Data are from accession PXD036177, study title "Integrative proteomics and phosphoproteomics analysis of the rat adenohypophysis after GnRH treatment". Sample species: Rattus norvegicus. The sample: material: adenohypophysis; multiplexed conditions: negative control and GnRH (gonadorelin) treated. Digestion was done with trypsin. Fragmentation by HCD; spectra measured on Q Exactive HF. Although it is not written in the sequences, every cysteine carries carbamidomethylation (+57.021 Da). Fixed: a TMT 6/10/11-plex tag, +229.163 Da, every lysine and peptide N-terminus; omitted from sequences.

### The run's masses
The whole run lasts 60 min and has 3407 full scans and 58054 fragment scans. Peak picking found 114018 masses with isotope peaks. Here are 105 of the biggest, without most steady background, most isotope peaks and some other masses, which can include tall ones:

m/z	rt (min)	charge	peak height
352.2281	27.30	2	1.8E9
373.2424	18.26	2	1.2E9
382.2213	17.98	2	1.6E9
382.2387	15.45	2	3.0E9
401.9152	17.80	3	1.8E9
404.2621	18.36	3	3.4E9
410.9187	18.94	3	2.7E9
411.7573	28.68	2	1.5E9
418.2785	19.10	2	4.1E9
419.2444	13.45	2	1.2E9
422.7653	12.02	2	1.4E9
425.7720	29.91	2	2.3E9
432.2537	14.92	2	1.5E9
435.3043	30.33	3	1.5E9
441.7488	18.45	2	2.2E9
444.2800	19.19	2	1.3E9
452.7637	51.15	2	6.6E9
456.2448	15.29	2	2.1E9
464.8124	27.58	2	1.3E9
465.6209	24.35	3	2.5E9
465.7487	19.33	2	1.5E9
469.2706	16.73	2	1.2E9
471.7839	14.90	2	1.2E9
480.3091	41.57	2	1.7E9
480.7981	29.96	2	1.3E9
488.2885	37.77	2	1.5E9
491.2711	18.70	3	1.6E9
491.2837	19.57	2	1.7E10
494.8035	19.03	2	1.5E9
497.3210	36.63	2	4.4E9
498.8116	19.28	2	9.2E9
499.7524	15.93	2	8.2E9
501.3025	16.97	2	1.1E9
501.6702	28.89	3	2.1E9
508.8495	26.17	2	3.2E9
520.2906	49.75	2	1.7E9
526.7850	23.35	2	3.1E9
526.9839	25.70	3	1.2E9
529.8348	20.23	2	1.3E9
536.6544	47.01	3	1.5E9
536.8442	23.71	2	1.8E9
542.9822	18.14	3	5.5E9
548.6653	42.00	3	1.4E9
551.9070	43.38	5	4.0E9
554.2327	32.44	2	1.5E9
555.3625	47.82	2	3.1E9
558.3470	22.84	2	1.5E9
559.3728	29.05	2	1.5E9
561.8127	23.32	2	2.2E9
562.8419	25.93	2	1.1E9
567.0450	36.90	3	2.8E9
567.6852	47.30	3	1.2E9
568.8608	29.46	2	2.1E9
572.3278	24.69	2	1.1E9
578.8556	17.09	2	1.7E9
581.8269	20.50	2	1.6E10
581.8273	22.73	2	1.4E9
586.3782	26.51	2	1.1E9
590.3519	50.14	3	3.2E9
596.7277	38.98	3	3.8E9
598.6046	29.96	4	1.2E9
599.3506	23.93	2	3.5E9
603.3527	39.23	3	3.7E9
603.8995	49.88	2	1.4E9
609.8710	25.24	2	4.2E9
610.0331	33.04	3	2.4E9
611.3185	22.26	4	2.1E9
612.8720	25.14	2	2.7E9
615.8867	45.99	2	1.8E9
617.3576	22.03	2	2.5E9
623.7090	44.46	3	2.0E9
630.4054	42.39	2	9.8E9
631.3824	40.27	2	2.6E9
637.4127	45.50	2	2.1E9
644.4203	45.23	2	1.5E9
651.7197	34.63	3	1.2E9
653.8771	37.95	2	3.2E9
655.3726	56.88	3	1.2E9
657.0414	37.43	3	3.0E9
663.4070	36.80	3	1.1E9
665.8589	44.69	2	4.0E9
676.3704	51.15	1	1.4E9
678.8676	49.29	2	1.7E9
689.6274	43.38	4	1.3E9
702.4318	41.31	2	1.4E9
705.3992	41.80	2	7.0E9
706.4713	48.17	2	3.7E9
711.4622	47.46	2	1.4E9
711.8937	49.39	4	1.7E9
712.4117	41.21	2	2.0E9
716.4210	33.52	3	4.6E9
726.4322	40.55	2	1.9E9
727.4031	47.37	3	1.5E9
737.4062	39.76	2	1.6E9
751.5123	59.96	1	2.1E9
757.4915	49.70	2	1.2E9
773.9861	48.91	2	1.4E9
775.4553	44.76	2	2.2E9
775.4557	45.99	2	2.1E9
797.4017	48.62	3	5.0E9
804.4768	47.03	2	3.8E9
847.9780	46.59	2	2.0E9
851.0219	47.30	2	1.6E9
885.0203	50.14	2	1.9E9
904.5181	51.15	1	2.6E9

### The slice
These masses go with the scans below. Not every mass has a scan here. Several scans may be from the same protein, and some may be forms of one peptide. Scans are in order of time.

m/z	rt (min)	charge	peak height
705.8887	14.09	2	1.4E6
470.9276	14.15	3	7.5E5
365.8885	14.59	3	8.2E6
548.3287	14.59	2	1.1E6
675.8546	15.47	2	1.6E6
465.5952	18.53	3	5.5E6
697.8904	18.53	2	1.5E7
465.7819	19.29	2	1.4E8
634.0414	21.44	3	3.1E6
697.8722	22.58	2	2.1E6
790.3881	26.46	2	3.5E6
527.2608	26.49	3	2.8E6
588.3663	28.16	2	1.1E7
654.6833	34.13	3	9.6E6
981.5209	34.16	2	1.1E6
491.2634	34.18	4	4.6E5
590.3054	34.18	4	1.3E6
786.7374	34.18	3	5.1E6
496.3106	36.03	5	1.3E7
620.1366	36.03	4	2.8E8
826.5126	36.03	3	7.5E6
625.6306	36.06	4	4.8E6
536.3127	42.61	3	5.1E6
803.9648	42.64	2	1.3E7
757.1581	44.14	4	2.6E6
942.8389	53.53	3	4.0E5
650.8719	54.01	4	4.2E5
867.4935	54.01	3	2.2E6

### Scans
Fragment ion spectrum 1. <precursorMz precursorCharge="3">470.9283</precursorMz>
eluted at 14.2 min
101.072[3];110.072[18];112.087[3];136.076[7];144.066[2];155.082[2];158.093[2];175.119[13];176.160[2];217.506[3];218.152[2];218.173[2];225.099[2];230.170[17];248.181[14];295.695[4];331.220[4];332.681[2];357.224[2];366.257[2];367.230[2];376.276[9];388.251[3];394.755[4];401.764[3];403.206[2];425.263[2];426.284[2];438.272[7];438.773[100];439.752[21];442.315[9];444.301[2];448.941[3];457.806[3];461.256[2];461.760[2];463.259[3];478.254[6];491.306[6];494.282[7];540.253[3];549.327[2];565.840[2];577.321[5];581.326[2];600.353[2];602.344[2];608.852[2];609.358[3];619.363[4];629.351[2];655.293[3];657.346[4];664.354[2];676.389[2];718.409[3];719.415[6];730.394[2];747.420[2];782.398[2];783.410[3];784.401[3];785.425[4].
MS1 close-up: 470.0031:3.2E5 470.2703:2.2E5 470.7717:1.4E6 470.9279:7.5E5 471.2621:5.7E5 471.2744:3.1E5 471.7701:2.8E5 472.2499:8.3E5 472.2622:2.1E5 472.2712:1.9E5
Ion assignments: 376.276 y1 +K; 491.306 y2 +D; 619.363 y3 +Q; 747.420 y4 +Q; 331.220 b1 +T; 478.254 b2 +M[Oxidation]; 577.321 b3 +V; 664.354 b4 +S; 602.344 y3-17; 730.394 y4-17; 600.353 b4-64; 549.327 a3; 101.072 imm. Q; 230.170 intact tag
Top candidate: TM[Oxidation]VSQQDK 90%
From: ATP-binding cassette sub-family D member 3 (Abcd3, P16970)

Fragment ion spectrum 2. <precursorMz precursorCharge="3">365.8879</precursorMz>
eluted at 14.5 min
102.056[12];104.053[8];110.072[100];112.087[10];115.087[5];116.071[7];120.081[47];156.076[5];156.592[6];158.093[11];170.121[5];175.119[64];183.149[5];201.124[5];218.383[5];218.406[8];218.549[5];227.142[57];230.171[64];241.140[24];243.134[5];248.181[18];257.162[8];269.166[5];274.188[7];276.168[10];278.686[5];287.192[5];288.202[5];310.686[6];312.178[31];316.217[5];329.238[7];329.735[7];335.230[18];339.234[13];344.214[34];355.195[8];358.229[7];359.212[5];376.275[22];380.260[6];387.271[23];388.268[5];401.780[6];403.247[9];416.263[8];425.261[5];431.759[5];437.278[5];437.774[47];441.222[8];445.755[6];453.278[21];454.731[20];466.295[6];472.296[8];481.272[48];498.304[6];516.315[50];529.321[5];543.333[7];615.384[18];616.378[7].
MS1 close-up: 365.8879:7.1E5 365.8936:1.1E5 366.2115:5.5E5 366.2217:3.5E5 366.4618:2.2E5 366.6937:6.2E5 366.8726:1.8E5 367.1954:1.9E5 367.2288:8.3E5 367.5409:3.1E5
Ion assignments: 175.119 y1 +R; 274.188 y2 +V; 387.271 y3 +I; 516.315 y4 +E; 615.384 y5 +V; 287.192 b1 +G; 344.214 b2 +G; 481.272 b3 +H; 241.140 b3^2; 355.195 b5^2 +VE; 158.093 y1-17; 257.162 y2-17; 498.304 y4-18; 316.217 a2; 453.278 a3; 243.134 int. EI; 102.056 imm. E; 110.072 imm. H; 112.087 imm. R-17; 230.171 intact tag
Top candidate: GGHVEIVR 99%
From: Kinase D-interacting substrate of 220 kDa (Kidins220, Q9EQG6)

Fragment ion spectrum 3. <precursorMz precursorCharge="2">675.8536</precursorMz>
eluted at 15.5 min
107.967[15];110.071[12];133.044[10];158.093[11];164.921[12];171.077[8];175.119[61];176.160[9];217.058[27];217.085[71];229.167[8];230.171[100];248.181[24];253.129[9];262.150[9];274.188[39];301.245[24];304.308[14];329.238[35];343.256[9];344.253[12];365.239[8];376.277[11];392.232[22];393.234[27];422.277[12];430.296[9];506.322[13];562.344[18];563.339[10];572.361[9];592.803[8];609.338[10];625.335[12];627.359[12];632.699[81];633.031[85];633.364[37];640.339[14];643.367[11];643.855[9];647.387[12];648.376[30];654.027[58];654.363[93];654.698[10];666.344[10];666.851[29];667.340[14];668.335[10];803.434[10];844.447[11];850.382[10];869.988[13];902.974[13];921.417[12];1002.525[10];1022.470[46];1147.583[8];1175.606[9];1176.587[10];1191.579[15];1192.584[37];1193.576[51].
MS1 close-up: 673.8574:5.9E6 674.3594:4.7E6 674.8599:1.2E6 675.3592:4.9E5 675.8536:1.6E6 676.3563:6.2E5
Ion assignments: 175.119 y1 +R; 262.150 y2 +S; 850.382 y9; 921.417 y10 +A; 1022.470 y11 +T; 329.238 b1 +V; 572.361 b4 +TAA; 803.434 b6 +AC; 1002.525 b9 +AGA; 1176.587 b11 +SS; 158.093 y1-17; 301.245 a1; 666.851 precursor-18^2; 667.340 precursor-17^2; 133.044 imm. C(cam); 230.171 intact tag
Top candidate: VTAAACAGASSR 99%
From: Proline rich 36 (Prr36, D3ZUH5)

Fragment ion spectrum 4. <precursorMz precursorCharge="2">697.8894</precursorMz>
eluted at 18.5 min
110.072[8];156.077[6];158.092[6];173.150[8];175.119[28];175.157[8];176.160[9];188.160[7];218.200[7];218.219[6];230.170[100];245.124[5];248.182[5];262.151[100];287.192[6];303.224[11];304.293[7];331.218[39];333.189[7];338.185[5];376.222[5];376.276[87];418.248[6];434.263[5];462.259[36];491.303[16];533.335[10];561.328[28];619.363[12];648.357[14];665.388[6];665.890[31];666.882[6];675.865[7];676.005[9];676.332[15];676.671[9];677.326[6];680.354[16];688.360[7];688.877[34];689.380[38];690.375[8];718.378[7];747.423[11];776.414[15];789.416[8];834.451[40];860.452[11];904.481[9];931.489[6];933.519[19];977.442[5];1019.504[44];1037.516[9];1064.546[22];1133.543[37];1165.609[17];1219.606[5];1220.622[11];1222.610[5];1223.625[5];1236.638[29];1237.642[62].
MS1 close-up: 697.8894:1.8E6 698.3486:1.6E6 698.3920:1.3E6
Relative to scan 1, the neutral mass is about 16.00 Da lighter. The peaks in common include scan 1's b1, y1, y2, y3 and y4. Shifted by that mass: scan 1's b2 to 462.259, b3 to 561.328, b4 to 648.357.
Ion assignments: 376.276 y1 +K; 491.303 y2 +D; 619.363 y3 +Q; 747.423 y4 +Q; 834.451 y5 +S; 933.519 y6 +V; 1064.546 y7 +M; 331.218 b1 +T; 462.259 b2 +M; 561.328 b3 +V; 648.357 b4 +S; 776.414 b5 +Q; 904.481 b6 +Q; 1019.504 b7 +D; 303.224 a1; 434.263 a2; 533.335 a3; 688.877 precursor-18^2; 689.380 precursor-17^2; 230.170 intact tag
Top candidate: TMVSQQDK 99%
From: ATP-binding cassette sub-family D member 3 (Abcd3, P16970)

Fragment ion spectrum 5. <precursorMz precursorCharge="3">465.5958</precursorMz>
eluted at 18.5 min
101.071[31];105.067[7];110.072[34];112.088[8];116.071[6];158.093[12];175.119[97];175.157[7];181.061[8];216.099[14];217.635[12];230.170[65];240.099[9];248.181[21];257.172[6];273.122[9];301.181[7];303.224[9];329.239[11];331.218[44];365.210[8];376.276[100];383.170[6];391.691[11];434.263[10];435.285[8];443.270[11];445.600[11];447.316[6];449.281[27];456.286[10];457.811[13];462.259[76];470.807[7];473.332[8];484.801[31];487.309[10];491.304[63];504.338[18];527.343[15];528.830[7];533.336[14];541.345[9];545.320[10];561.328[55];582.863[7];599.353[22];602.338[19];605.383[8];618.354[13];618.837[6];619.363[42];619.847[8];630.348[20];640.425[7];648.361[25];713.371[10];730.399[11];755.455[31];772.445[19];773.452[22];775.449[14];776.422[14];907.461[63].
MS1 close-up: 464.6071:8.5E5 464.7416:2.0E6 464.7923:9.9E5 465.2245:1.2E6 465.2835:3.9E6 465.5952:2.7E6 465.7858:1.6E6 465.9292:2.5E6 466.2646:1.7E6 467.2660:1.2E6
The same neutral mass as scan 4, in a different charge state and at about the same time. Recurring here: that scan's b1, b2, b3, b4, b5, y1, y2 and y3.
Ion assignments: 376.276 y1 +K; 491.304 y2 +D; 619.363 y3 +Q; 331.218 b1 +T; 462.259 b2 +M; 561.328 b3 +V; 648.361 b4 +S; 776.422 b5 +Q; 602.338 y3-17; 301.181 y3-18^2; 730.399 y4-17; 365.210 y4-18^2; 630.348 b4-18; 303.224 a1; 434.263 a2; 533.336 a3; 101.071 imm. Q; 230.170 intact tag
Top candidate: TMVSQQDK 99%
From: ATP-binding cassette sub-family D member 3 (Abcd3, P16970)

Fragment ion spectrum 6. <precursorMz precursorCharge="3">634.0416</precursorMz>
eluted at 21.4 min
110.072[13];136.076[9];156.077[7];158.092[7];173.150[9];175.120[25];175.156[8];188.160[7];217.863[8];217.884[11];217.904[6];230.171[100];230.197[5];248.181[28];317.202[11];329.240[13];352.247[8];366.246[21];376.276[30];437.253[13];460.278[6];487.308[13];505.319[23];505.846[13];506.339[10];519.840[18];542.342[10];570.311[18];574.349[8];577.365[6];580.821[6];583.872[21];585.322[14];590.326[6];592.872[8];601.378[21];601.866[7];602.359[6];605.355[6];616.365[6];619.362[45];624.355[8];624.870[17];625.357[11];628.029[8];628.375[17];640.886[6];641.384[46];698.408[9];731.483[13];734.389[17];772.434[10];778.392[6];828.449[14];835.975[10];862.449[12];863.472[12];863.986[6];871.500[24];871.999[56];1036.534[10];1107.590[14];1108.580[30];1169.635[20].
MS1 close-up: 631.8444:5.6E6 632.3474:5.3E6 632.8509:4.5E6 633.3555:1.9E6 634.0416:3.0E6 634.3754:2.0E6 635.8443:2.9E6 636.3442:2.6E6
Ion assignments: 376.276 y1 +K; 505.319 y2 +E; 619.362 y3 +N; 734.389 y4 +N[Deamidated]; 862.449 y5 +Q; 1169.635 y8 +PPL; 585.322 y8^2; 317.202 b1 +S; 731.483 b3 +GK; 366.246 b3^2; 519.840 b6^2 +PPL; 583.872 b7^2 +Q; 641.384 b8^2 +N[Deamidated]; 698.408 b9^2 +N; 487.308 y2-18; 230.171 intact tag
Top candidate: SGKPPLQN[Deamidated]NEK 98%
From: ATP-binding cassette sub-family D member 3 (Abcd3, P16970)

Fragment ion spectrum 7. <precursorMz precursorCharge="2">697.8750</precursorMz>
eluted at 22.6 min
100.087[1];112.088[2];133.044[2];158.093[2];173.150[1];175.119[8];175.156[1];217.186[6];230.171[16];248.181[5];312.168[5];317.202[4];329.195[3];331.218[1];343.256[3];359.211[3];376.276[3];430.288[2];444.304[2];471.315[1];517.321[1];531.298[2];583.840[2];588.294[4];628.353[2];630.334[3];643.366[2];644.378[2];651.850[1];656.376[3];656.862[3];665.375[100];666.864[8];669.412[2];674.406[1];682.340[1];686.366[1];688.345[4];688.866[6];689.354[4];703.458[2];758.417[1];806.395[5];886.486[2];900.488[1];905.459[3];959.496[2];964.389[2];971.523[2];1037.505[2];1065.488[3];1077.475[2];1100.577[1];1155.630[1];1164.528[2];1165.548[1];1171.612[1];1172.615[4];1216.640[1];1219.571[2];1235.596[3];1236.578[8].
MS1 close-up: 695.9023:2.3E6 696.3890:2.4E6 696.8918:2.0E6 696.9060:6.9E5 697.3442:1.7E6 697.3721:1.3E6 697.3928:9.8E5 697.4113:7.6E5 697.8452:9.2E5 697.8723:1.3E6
Ion assignments: 175.119 y1 +R; 359.211 b1 +E; 531.298 b3 +AT; 644.378 b4 +L; 758.417 b5 +N; 959.496 b7 +NS; 158.093 y1-17; 900.488 y8-64; 971.523 y9-64; 331.218 a1; 688.866 precursor-17^2; 112.088 imm. R-17; 230.171 intact tag
Top candidate: EATLNNSLM[Oxidation]R selected as M+1 65%
From: Kinesin family member 13B (Kif13b, A0ABK0LK29), if the peptide is right

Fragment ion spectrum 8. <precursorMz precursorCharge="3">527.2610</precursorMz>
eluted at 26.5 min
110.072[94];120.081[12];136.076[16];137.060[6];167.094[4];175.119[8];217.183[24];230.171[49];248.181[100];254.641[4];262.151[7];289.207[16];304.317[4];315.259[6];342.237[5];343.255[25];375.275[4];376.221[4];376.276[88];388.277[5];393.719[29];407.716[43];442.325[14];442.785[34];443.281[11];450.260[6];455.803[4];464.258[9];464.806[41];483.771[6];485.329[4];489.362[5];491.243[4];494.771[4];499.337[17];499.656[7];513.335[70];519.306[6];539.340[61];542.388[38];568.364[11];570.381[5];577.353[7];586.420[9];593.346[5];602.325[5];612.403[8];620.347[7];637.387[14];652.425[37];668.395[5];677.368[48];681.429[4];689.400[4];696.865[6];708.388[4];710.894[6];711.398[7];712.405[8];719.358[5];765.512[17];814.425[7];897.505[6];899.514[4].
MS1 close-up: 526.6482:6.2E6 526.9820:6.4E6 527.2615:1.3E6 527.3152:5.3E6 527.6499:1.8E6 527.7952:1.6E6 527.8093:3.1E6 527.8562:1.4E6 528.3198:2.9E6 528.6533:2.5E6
Ion assignments: 376.276 y1 +K; 539.340 y2 +Y; 491.243 b2 +NM[Oxidation]; 668.395 y3-18; 120.081 imm. F; 136.076 imm. Y; 230.171 intact tag
Top candidate: NM[Oxidation]CENFYK 90%
From: Synaptojanin-1 (Synj1, Q62910)

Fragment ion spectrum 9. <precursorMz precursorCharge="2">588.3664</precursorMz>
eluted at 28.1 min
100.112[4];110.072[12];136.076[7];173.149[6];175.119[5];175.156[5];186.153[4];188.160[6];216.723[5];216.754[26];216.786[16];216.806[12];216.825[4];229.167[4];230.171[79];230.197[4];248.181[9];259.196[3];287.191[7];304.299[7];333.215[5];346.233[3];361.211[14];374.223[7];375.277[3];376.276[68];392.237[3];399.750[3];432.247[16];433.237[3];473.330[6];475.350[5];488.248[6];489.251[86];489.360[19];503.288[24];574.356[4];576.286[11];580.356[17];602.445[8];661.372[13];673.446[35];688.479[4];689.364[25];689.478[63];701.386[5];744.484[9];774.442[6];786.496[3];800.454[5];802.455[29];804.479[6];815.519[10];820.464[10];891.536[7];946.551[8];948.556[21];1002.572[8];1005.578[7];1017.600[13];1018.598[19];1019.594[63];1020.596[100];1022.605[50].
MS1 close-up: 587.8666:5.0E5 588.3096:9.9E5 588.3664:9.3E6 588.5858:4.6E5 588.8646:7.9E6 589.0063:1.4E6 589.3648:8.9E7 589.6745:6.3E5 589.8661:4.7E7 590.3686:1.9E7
Ion assignments: 376.276 y1 +K; 673.446 y4 +PTV; 744.484 y5 +A; 815.519 y6 +A; 361.211 b1 +M; 432.247 b2 +A; 503.288 b3 +A; 701.386 b5 +PT; 800.454 b6 +V; 399.750 y6-17^2; 333.215 a1; 230.171 intact tag
Top candidate: MAAPTVK 99%
From: Kinesin family member 13B (Kif13b, A0ABK0LK29)

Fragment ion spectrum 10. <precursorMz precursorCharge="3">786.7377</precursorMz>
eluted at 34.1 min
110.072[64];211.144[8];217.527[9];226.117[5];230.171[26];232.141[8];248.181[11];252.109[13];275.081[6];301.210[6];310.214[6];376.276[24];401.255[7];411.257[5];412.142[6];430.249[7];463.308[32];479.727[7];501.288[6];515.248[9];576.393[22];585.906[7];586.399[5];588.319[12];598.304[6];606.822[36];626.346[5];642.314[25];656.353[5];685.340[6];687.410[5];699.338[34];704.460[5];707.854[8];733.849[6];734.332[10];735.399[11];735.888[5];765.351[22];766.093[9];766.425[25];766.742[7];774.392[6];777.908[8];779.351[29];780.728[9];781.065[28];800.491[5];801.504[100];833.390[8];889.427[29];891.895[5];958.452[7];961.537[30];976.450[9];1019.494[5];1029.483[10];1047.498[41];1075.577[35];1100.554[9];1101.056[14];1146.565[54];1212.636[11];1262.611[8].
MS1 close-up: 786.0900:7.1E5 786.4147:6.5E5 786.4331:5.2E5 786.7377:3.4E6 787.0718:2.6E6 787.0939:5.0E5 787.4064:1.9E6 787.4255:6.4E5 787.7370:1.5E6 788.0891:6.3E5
Ion assignments: 376.276 y1 +K; 463.308 y2 +S; 576.393 y3 +L; 801.504 y5 +PQ; 401.255 y5^2; 961.537 y6 +C; 1075.577 y7 +N; 1212.636 y8 +H; 606.822 y8^2; 656.353 y9^2 +V; 735.399 y11^2 +SA; 301.210 b1 +A; 430.249 b2 +E; 501.288 b3 +A; 588.319 b4 +S; 774.392 b5 +W; 889.427 b6 +D; 976.450 b7 +S; 1047.498 b8 +A; 1146.565 b9 +V; 642.314 b10^2 +H; 699.338 b11^2 +N; 779.351 b12^2 +C; 598.304 y8-17^2; 958.452 b7-18; 1019.494 a8; 780.728 precursor-18^3; 781.065 precursor-17^3; 226.117 int. PQ; 252.109 int. HN; 275.081 int. NC; 412.142 int. HNC; 110.072 imm. H; 230.171 intact tag
Top candidate: AEASWDSAVHNCPQLSK 99%
From: Kinesin family member 13B (Kif13b, A0ABK0LK29)

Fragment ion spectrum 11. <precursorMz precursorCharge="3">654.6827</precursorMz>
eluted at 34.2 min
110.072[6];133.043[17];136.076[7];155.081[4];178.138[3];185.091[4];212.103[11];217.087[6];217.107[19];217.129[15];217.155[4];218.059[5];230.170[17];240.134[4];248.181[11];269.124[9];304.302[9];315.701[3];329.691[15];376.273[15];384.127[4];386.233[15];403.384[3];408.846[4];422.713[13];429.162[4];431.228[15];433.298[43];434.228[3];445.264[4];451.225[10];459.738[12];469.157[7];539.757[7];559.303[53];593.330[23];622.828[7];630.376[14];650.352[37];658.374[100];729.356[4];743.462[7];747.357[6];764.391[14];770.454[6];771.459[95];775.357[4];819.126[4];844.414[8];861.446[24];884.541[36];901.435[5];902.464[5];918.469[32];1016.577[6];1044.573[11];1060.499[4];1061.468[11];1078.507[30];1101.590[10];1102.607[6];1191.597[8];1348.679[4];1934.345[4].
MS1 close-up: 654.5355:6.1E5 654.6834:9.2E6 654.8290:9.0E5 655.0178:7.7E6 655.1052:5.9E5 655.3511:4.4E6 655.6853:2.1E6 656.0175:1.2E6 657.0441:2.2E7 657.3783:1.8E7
Ion assignments: 376.273 y1 +K; 433.298 y2 +G; 217.155 y2^2; 593.330 y3 +C; 650.352 y4 +G; 764.391 y5 +N; 861.446 y6 +P; 431.228 y6^2; 918.469 y7 +G; 459.738 y7^2; 1078.507 y8 +C; 539.757 y8^2; 1191.597 y9 +I; 445.264 b3 +SGA; 559.303 b4 +N; 658.374 b5 +V; 771.459 b6 +L; 884.541 b7 +I; 1044.573 b8 +C; 1101.590 b9 +G; 747.357 y5-17; 844.414 y6-17; 422.713 y6-17^2; 901.435 y7-17; 451.225 y7-17^2; 1061.468 y8-17; 630.376 a5; 743.462 a6; 1016.577 a8; 155.081 int. GP; 212.103 int. PN; 218.059 int. CG; 269.124 int. GPN; 133.043 imm. C(cam); 230.170 intact tag
Top candidate: SGANVLICGPNGCGK 99%
From: ATP-binding cassette sub-family D member 3 (Abcd3, P16970)

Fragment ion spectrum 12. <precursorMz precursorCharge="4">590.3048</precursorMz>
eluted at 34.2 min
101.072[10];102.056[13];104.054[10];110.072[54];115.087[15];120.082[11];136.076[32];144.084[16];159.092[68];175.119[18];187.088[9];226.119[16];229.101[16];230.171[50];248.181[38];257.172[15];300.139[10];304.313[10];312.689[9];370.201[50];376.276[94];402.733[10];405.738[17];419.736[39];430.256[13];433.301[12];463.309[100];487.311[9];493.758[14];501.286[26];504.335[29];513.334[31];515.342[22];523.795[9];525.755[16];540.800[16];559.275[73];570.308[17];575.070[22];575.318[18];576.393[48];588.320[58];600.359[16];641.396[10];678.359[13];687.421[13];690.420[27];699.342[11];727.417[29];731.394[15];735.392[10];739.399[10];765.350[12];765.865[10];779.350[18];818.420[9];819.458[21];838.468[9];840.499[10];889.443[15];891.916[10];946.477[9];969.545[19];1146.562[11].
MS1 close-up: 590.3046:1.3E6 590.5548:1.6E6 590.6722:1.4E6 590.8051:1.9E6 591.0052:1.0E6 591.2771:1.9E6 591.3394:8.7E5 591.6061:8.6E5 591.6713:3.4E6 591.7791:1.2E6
The same neutral mass as scan 10, in a different charge state and at about the same time. The peaks in common include scan 10's b4, b9, b11^2, b12^2, y1, y2, y3 and y11^2.
Ion assignments: 376.276 y1 +K; 463.309 y2 +S; 576.393 y3 +L; 735.392 y11^2; 430.256 b2 +AE; 501.286 b3 +A; 588.320 b4 +S; 1146.562 b9; 699.342 b11^2 +HN; 779.350 b12^2 +C; 891.916 b14^2 +PQ; 687.421 y4-17; 570.308 b4-18; 101.072 imm. Q; 102.056 imm. E; 110.072 imm. H; 159.092 imm. W; 230.171 intact tag
Top candidate: AEASWDSAVHNCPQLSK 99%
From: Kinesin family member 13B (Kif13b, A0ABK0LK29)

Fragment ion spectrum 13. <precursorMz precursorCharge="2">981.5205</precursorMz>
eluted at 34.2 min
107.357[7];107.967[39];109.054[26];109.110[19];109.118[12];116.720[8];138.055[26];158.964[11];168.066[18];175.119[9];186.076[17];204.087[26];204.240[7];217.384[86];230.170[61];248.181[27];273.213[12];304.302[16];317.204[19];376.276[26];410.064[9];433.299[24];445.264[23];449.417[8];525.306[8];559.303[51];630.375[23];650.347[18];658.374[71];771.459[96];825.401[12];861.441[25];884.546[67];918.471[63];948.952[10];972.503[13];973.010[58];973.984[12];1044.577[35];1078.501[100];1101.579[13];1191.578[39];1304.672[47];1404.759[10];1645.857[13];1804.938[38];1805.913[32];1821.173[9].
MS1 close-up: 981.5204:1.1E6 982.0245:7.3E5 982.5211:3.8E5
The same neutral mass as scan 11, in a different charge state and at about the same time. Recurring here: that scan's b8, y1, y2, y4, y6, y7, y8 and y9.
Ion assignments: 376.276 y1 +K; 433.299 y2 +G; 650.347 y4 +GC; 861.441 y6 +PN; 918.471 y7 +G; 1078.501 y8 +C; 1191.578 y9 +I; 1304.672 y10 +L; 1645.857 y14; 317.204 b1 +S; 445.264 b3 +GA; 559.303 b4 +N; 658.374 b5 +V; 771.459 b6 +L; 884.546 b7 +I; 1044.577 b8 +C; 630.375 a5; 972.503 precursor-18^2; 973.010 precursor-17^2; 230.170 intact tag
Top candidate: SGANVLICGPNGCGK 99%
From: ATP-binding cassette sub-family D member 3 (Abcd3, P16970)

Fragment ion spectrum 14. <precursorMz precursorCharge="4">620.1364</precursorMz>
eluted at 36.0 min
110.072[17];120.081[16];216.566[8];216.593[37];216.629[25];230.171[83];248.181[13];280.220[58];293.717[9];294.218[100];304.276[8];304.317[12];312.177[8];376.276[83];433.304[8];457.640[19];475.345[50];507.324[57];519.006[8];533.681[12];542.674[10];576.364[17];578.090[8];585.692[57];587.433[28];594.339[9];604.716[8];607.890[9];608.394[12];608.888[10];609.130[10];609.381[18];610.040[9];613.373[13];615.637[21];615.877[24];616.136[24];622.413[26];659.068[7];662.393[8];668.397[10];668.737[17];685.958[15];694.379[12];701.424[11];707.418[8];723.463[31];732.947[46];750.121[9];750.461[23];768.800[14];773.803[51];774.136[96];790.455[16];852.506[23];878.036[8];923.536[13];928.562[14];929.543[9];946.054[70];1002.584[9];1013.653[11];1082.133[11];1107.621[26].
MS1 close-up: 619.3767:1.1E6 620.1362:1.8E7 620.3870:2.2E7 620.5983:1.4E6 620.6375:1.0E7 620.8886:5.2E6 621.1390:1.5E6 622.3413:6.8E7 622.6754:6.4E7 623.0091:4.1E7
Ion assignments: 376.276 y1 +K; 475.345 y2 +V; 622.413 y3 +F; 723.463 y4 +T; 852.506 y5 +E; 923.536 y6 +A; 1107.621 y8 +PS; 732.947 y9^2 +K; 790.455 y10^2 +D; 946.054 y13^2 +PTL; 587.433 b1 +K; 294.218 b1^2; 1013.653 b5; 507.324 b5^2; 685.958 b6^2 +K; 457.640 b6^3; 519.006 b8^3 +PS; 542.674 b9^3 +A; 878.036 b10^2 +E; 585.692 b10^3; 928.562 b11^2 +T; 668.397 b12^3 +F; 701.424 b13^3 +V; 615.637 precursor-18^4; 615.877 precursor-17^4; 120.081 imm. F; 230.171 intact tag; 668.737 b12^3 M+1
Top candidate: KPTLDKPSAETFVK 99%
From: Very-long-chain 3-oxoacyl-CoA reductase (Hsd17b12, Q6P7R8)

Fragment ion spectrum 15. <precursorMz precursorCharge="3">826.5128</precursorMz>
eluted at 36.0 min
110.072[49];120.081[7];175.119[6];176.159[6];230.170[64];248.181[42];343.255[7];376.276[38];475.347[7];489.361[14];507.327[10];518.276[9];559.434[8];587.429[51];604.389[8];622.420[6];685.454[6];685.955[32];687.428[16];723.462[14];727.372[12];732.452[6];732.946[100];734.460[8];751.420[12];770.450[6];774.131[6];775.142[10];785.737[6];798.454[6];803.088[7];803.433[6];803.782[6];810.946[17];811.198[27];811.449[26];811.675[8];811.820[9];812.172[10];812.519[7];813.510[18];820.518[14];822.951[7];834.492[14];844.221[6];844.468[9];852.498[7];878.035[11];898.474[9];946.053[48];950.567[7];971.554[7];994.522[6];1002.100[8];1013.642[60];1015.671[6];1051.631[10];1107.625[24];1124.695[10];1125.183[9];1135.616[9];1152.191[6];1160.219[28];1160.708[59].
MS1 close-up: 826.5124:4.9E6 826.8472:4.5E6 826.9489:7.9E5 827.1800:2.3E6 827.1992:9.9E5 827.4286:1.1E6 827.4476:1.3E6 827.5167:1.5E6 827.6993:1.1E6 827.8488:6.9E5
Same neutral mass as scan 14, in a different charge state and at about the same time. Recurring here: scan 14's y1, y2, y3, y4, y5, y8, y9^2 and y13^2.
Ion assignments: 376.276 y1 +K; 475.347 y2 +V; 622.420 y3 +F; 723.462 y4 +T; 852.498 y5 +E; 1107.625 y8 +PSA; 732.946 y9^2 +K; 946.053 y13^2; 587.429 b1 +K; 1013.642 b5; 507.327 b5^2; 685.955 b6^2 +K; 813.510 b9^2 +PSA; 878.035 b10^2 +E; 1002.100 b12^2 +TF; 1051.631 b13^2 +V; 834.492 y5-18; 559.434 a1; 820.518 precursor-18^3; 687.428 int. TLDK; 120.081 imm. F; 230.170 intact tag
Top candidate: KPTLDKPSAETFVK 99%
From: Very-long-chain 3-oxoacyl-CoA reductase (Hsd17b12, Q6P7R8)

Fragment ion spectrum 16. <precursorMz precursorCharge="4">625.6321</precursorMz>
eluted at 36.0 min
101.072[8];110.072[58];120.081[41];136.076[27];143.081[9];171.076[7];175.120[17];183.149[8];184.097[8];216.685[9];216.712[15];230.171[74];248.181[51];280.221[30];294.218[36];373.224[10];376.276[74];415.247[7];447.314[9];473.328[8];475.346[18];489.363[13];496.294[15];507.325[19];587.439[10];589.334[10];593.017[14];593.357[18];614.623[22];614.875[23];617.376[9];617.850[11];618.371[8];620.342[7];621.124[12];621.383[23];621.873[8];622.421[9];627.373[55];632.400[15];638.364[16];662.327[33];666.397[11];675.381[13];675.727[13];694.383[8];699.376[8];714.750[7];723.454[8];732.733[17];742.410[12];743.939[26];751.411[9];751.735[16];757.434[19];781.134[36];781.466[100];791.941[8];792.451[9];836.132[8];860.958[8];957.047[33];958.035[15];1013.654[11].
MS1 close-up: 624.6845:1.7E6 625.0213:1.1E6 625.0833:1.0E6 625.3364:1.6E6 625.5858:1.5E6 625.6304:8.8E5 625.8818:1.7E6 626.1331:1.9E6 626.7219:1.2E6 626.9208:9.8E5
Ion assignments: 376.276 y1 +K; 475.346 y2 +V; 622.421 y3 +F; 723.454 y4 +T; 743.939 y9^2; 496.294 y9^3; 957.047 y13^2; 638.364 y13^3; 587.439 b1 +K; 294.218 b1^2; 1013.654 b5; 507.325 b5^2; 593.017 b10^3; 675.727 b12^3 +TF; 792.451 y10-18^2; 621.124 precursor-18^4; 621.383 precursor-17^4; 120.081 imm. F; 230.171 intact tag
Top candidate: KPTLDKPSAETFVK with a sodium ion in place of a proton (+21.982 Da); the site is not settled 40%
From: Very-long-chain 3-oxoacyl-CoA reductase (Hsd17b12, Q6P7R8), if the peptide is right

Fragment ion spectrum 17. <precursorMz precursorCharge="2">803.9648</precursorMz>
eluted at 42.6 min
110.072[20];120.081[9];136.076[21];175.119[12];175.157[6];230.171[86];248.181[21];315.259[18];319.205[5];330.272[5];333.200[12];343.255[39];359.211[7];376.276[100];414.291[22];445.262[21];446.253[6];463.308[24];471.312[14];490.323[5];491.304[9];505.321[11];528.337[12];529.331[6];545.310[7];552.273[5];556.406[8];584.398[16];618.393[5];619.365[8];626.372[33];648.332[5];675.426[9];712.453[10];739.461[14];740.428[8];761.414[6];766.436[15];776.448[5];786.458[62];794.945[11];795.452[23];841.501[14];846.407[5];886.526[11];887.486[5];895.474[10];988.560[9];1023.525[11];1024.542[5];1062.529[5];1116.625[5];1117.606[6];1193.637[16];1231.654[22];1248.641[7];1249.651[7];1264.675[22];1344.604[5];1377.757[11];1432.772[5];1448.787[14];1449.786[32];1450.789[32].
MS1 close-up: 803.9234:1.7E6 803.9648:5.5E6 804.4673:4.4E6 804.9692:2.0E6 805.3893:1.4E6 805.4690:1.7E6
Ion assignments: 376.276 y1 +K; 491.304 y2 +D; 619.365 y3 +Q; 766.436 y4 +F; 895.474 y5 +E; 1023.525 y6 +Q; 1193.637 y8 +GI; 1264.675 y9 +A; 343.255 b1 +L; 414.291 b2 +A; 471.312 b3 +G; 584.398 b4 +I; 712.453 b5 +Q; 841.501 b6 +E; 988.560 b7 +F; 1116.625 b8 +Q; 1231.654 b9 +D; 315.259 a1; 556.406 a4; 795.452 precursor-17^2; 120.081 imm. F; 230.171 intact tag
Top candidate: LAGIQEFQDK 99%
From: Synaptojanin-1 (Synj1, Q62910)

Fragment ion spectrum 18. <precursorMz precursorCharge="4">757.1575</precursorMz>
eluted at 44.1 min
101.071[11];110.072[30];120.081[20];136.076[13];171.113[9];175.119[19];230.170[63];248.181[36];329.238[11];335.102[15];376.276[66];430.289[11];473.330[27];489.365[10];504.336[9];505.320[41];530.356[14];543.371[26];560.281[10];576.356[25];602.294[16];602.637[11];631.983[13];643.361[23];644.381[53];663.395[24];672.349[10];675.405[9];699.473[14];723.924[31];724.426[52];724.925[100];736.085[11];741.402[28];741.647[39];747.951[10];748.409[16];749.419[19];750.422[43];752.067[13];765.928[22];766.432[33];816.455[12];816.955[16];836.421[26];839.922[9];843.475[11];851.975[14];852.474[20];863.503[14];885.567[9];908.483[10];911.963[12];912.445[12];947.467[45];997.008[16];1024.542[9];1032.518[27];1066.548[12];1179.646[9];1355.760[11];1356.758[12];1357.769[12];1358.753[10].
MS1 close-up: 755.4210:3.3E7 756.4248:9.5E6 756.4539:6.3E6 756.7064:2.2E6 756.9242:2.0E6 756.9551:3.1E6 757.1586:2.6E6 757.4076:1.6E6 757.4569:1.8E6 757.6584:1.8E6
Ion assignments: 376.276 y1 +K; 505.320 y2 +E; 576.356 y3 +A; 663.395 y4 +S; 750.422 y5 +S; 863.503 y6 +L; 839.922 b9^2; 560.281 b9^3; 947.467 b12^2 +SGA; 631.983 b12^3; 997.008 b13^2 +V; 1032.518 b14^2 +A; 110.072 imm. H; 120.081 imm. F; 230.170 intact tag
Top candidate: HKEECLM[Oxidation]FESGAVAVLSSAEK 99%
From: Synaptojanin-1 (Synj1, Q62910)

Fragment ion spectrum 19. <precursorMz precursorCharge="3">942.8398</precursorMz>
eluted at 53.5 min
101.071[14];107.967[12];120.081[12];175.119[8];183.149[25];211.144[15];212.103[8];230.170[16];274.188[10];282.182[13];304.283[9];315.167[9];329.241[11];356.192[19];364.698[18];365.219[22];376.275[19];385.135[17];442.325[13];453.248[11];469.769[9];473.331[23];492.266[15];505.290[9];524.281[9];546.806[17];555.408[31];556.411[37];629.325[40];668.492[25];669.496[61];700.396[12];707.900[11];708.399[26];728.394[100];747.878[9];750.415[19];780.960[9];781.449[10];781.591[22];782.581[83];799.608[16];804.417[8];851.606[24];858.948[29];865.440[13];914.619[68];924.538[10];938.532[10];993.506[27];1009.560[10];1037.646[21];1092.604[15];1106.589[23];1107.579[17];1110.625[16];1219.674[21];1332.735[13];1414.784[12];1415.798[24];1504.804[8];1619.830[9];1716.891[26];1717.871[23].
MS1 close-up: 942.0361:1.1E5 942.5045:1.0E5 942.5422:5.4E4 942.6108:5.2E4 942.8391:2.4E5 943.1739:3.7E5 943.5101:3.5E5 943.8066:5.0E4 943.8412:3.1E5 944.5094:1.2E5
Ion assignments: 175.119 y1 +R; 274.188 y2 +V; 750.415 y6; 865.440 y7 +D; 993.506 y8 +Q; 1106.589 y9 +I; 1219.674 y10 +L; 1332.735 y11 +I; 1504.804 y13 +GD; 1619.830 y14 +N[Deamidated]; 1716.891 y15 +P; 858.948 y15^2; 492.266 b2 +FD; 629.325 b3 +H; 315.167 b3^2; 728.394 b4 +V; 364.698 b4^2; 938.532 b6 +PL; 469.769 b6^2; 1009.560 b7 +A; 505.290 b7^2; 1110.625 b8 +T; 747.878 b12^2; 804.417 b13^2 +I; 1092.604 b8-18; 546.806 b8-18^2; 700.396 a4; 282.182 int. PLA; 385.135 int. PN[Deamidated]GD; 101.071 imm. Q; 120.081 imm. F; 230.170 intact tag
Top candidate: FDHVPLATPN[Deamidated]GDILIQDLSFEVR 98%
From: ATP-binding cassette sub-family D member 3 (Abcd3, P16970)

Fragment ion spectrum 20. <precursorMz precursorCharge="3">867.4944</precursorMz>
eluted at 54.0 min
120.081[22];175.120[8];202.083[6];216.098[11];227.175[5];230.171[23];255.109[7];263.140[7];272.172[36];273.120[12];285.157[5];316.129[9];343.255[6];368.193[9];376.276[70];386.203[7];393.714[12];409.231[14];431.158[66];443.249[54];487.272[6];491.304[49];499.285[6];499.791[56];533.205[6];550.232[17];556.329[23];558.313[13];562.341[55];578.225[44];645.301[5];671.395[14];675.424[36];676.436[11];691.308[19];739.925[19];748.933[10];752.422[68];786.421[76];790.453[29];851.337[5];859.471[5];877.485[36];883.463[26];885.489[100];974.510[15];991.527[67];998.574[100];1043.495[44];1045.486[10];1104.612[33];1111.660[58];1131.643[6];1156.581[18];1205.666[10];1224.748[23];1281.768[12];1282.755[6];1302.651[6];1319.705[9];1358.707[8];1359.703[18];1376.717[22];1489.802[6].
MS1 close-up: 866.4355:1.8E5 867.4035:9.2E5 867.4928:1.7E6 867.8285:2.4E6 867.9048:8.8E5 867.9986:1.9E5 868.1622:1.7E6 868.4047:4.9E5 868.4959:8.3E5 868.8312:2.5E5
Ion assignments: 376.276 y1 +K; 491.304 y2 +D; 562.341 y3 +A; 675.424 y4 +L; 790.453 y5 +D; 877.485 y6 +S; 991.527 y7 +N; 1104.612 y8 +L; 1205.666 y9 +T; 1319.705 y10 +N; 1376.717 y11 +G; 1489.802 y12 +L; 487.272 b2 +QE; 558.313 b3 +A; 671.395 b4 +I; 786.421 b5 +D; 885.489 b6 +V; 998.574 b7 +L; 1111.660 b8 +L; 1224.748 b9 +L; 1281.768 b10 +G; 859.471 y6-18; 974.510 y7-17; 1358.707 y11-18; 1359.703 y11-17; 202.083 int. NS; 216.098 int. NT; 227.175 int. LL; 255.109 int. GNT-18; 273.120 int. GNT; 285.157 int. LGN; 386.203 int. LGNT; 230.171 intact tag
Top candidate: QEAIDVLLLGNTLNSDLADK 99%
From: Synaptojanin-1 (Synj1, Q62910)

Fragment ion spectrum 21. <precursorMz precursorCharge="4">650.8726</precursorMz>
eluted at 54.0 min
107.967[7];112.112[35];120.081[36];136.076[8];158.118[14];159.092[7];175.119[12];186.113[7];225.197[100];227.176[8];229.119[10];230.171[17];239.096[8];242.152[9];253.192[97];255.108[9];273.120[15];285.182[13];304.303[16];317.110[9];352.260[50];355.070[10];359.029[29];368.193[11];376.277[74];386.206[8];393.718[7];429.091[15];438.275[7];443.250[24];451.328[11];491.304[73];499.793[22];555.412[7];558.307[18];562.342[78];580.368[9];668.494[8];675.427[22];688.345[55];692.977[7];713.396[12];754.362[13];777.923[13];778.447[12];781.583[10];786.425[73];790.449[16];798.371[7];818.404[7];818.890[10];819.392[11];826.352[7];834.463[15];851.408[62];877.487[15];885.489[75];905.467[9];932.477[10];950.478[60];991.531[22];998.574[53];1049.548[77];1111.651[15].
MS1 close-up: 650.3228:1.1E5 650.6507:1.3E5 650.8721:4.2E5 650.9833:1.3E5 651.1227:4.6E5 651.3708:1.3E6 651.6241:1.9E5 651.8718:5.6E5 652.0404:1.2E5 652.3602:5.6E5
The same neutral mass as scan 20, in a different charge state and at about the same time. The peaks in common include that scan's b8, y1, y2, y3, y4, y5, y6 and y7.
Ion assignments: 376.277 y1 +K; 491.304 y2 +D; 562.342 y3 +A; 675.427 y4 +L; 790.449 y5 +D; 877.487 y6 +S; 991.531 y7 +N; 558.307 b3 +QEA; 786.425 b5 +ID; 885.489 b6 +V; 998.574 b7 +L; 1111.651 b8 +L; 255.108 int. GNT-18; 273.120 int. GNT; 317.110 int. NSD; 386.206 int. LGNT; 230.171 intact tag
Top candidate: QEAIDVLLLGNTLNSDLADK 99%
From: Synaptojanin-1 (Synj1, Q62910)

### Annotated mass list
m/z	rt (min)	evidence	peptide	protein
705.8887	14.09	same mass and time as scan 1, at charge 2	TM[Oxidation]VSQQDK	Abcd3
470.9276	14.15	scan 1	TM[Oxidation]VSQQDK	Abcd3
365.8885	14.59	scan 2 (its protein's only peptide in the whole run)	GGHVEIVR	Kidins220 (rests on one peptide)
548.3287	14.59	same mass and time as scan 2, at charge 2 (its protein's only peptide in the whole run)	GGHVEIVR	Kidins220 (rests on one peptide)
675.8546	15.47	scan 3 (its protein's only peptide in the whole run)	VTAAACAGASSR	Prr36 (rests on one peptide)
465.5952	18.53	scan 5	TMVSQQDK	Abcd3
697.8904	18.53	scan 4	TMVSQQDK	Abcd3
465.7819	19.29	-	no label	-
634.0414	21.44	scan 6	SGKPPLQN[Deamidated]NEK	Abcd3
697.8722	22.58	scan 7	EATLNNSLM[Oxidation]R selected as M+1 (uncertain)	Kif13b, if the peptide is right
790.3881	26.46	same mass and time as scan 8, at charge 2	NM[Oxidation]CENFYK	Synj1
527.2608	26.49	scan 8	NM[Oxidation]CENFYK	Synj1
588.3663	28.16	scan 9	MAAPTVK	Kif13b
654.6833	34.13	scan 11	SGANVLICGPNGCGK	Abcd3
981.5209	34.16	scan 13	SGANVLICGPNGCGK	Abcd3
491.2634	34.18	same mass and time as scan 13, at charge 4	SGANVLICGPNGCGK	Abcd3
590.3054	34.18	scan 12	AEASWDSAVHNCPQLSK	Kif13b
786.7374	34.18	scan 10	AEASWDSAVHNCPQLSK	Kif13b
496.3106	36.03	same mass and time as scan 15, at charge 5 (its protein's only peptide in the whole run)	KPTLDKPSAETFVK	Hsd17b12 (rests on one peptide)
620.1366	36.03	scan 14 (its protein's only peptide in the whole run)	KPTLDKPSAETFVK	Hsd17b12 (rests on one peptide)
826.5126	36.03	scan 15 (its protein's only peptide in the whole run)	KPTLDKPSAETFVK	Hsd17b12 (rests on one peptide)
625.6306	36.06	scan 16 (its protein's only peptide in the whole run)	KPTLDKPSAETFVK, carrying a sodium ion in place of a proton (+21.982 Da) at an undetermined site (only a guess)	Hsd17b12, if the peptide is right (rests on one peptide)
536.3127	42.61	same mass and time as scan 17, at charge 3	LAGIQEFQDK	Synj1
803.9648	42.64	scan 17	LAGIQEFQDK	Synj1
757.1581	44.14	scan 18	HKEECLM[Oxidation]FESGAVAVLSSAEK	Synj1
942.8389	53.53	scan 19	FDHVPLATPN[Deamidated]GDILIQDLSFEVR	Abcd3
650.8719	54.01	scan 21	QEAIDVLLLGNTLNSDLADK	Synj1
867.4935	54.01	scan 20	QEAIDVLLLGNTLNSDLADK	Synj1

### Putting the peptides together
- Scans 1, 4, 5, 6, 11, 13 and 19: 4 peptides of ATP-binding cassette sub-family D member 3 (Abcd3, P16970). These scans cover residues 40-50, 409-416 and 442-479 of its 659 residues.
- Scans 8, 17, 18, 20 and 21: 4 peptides of Synaptojanin-1 (Synj1, Q62910). These scans cover residues 26-46, 473-492, 519-526 and 568-577 of its 1574 residues.
- Scans 9, 10 and 12: 2 peptides of Kinesin family member 13B (Kif13b, A0ABK0LK29). These scans cover residues 1296-1312 and 1594-1600 of its 1917 residues. Scan 7 may belong here too.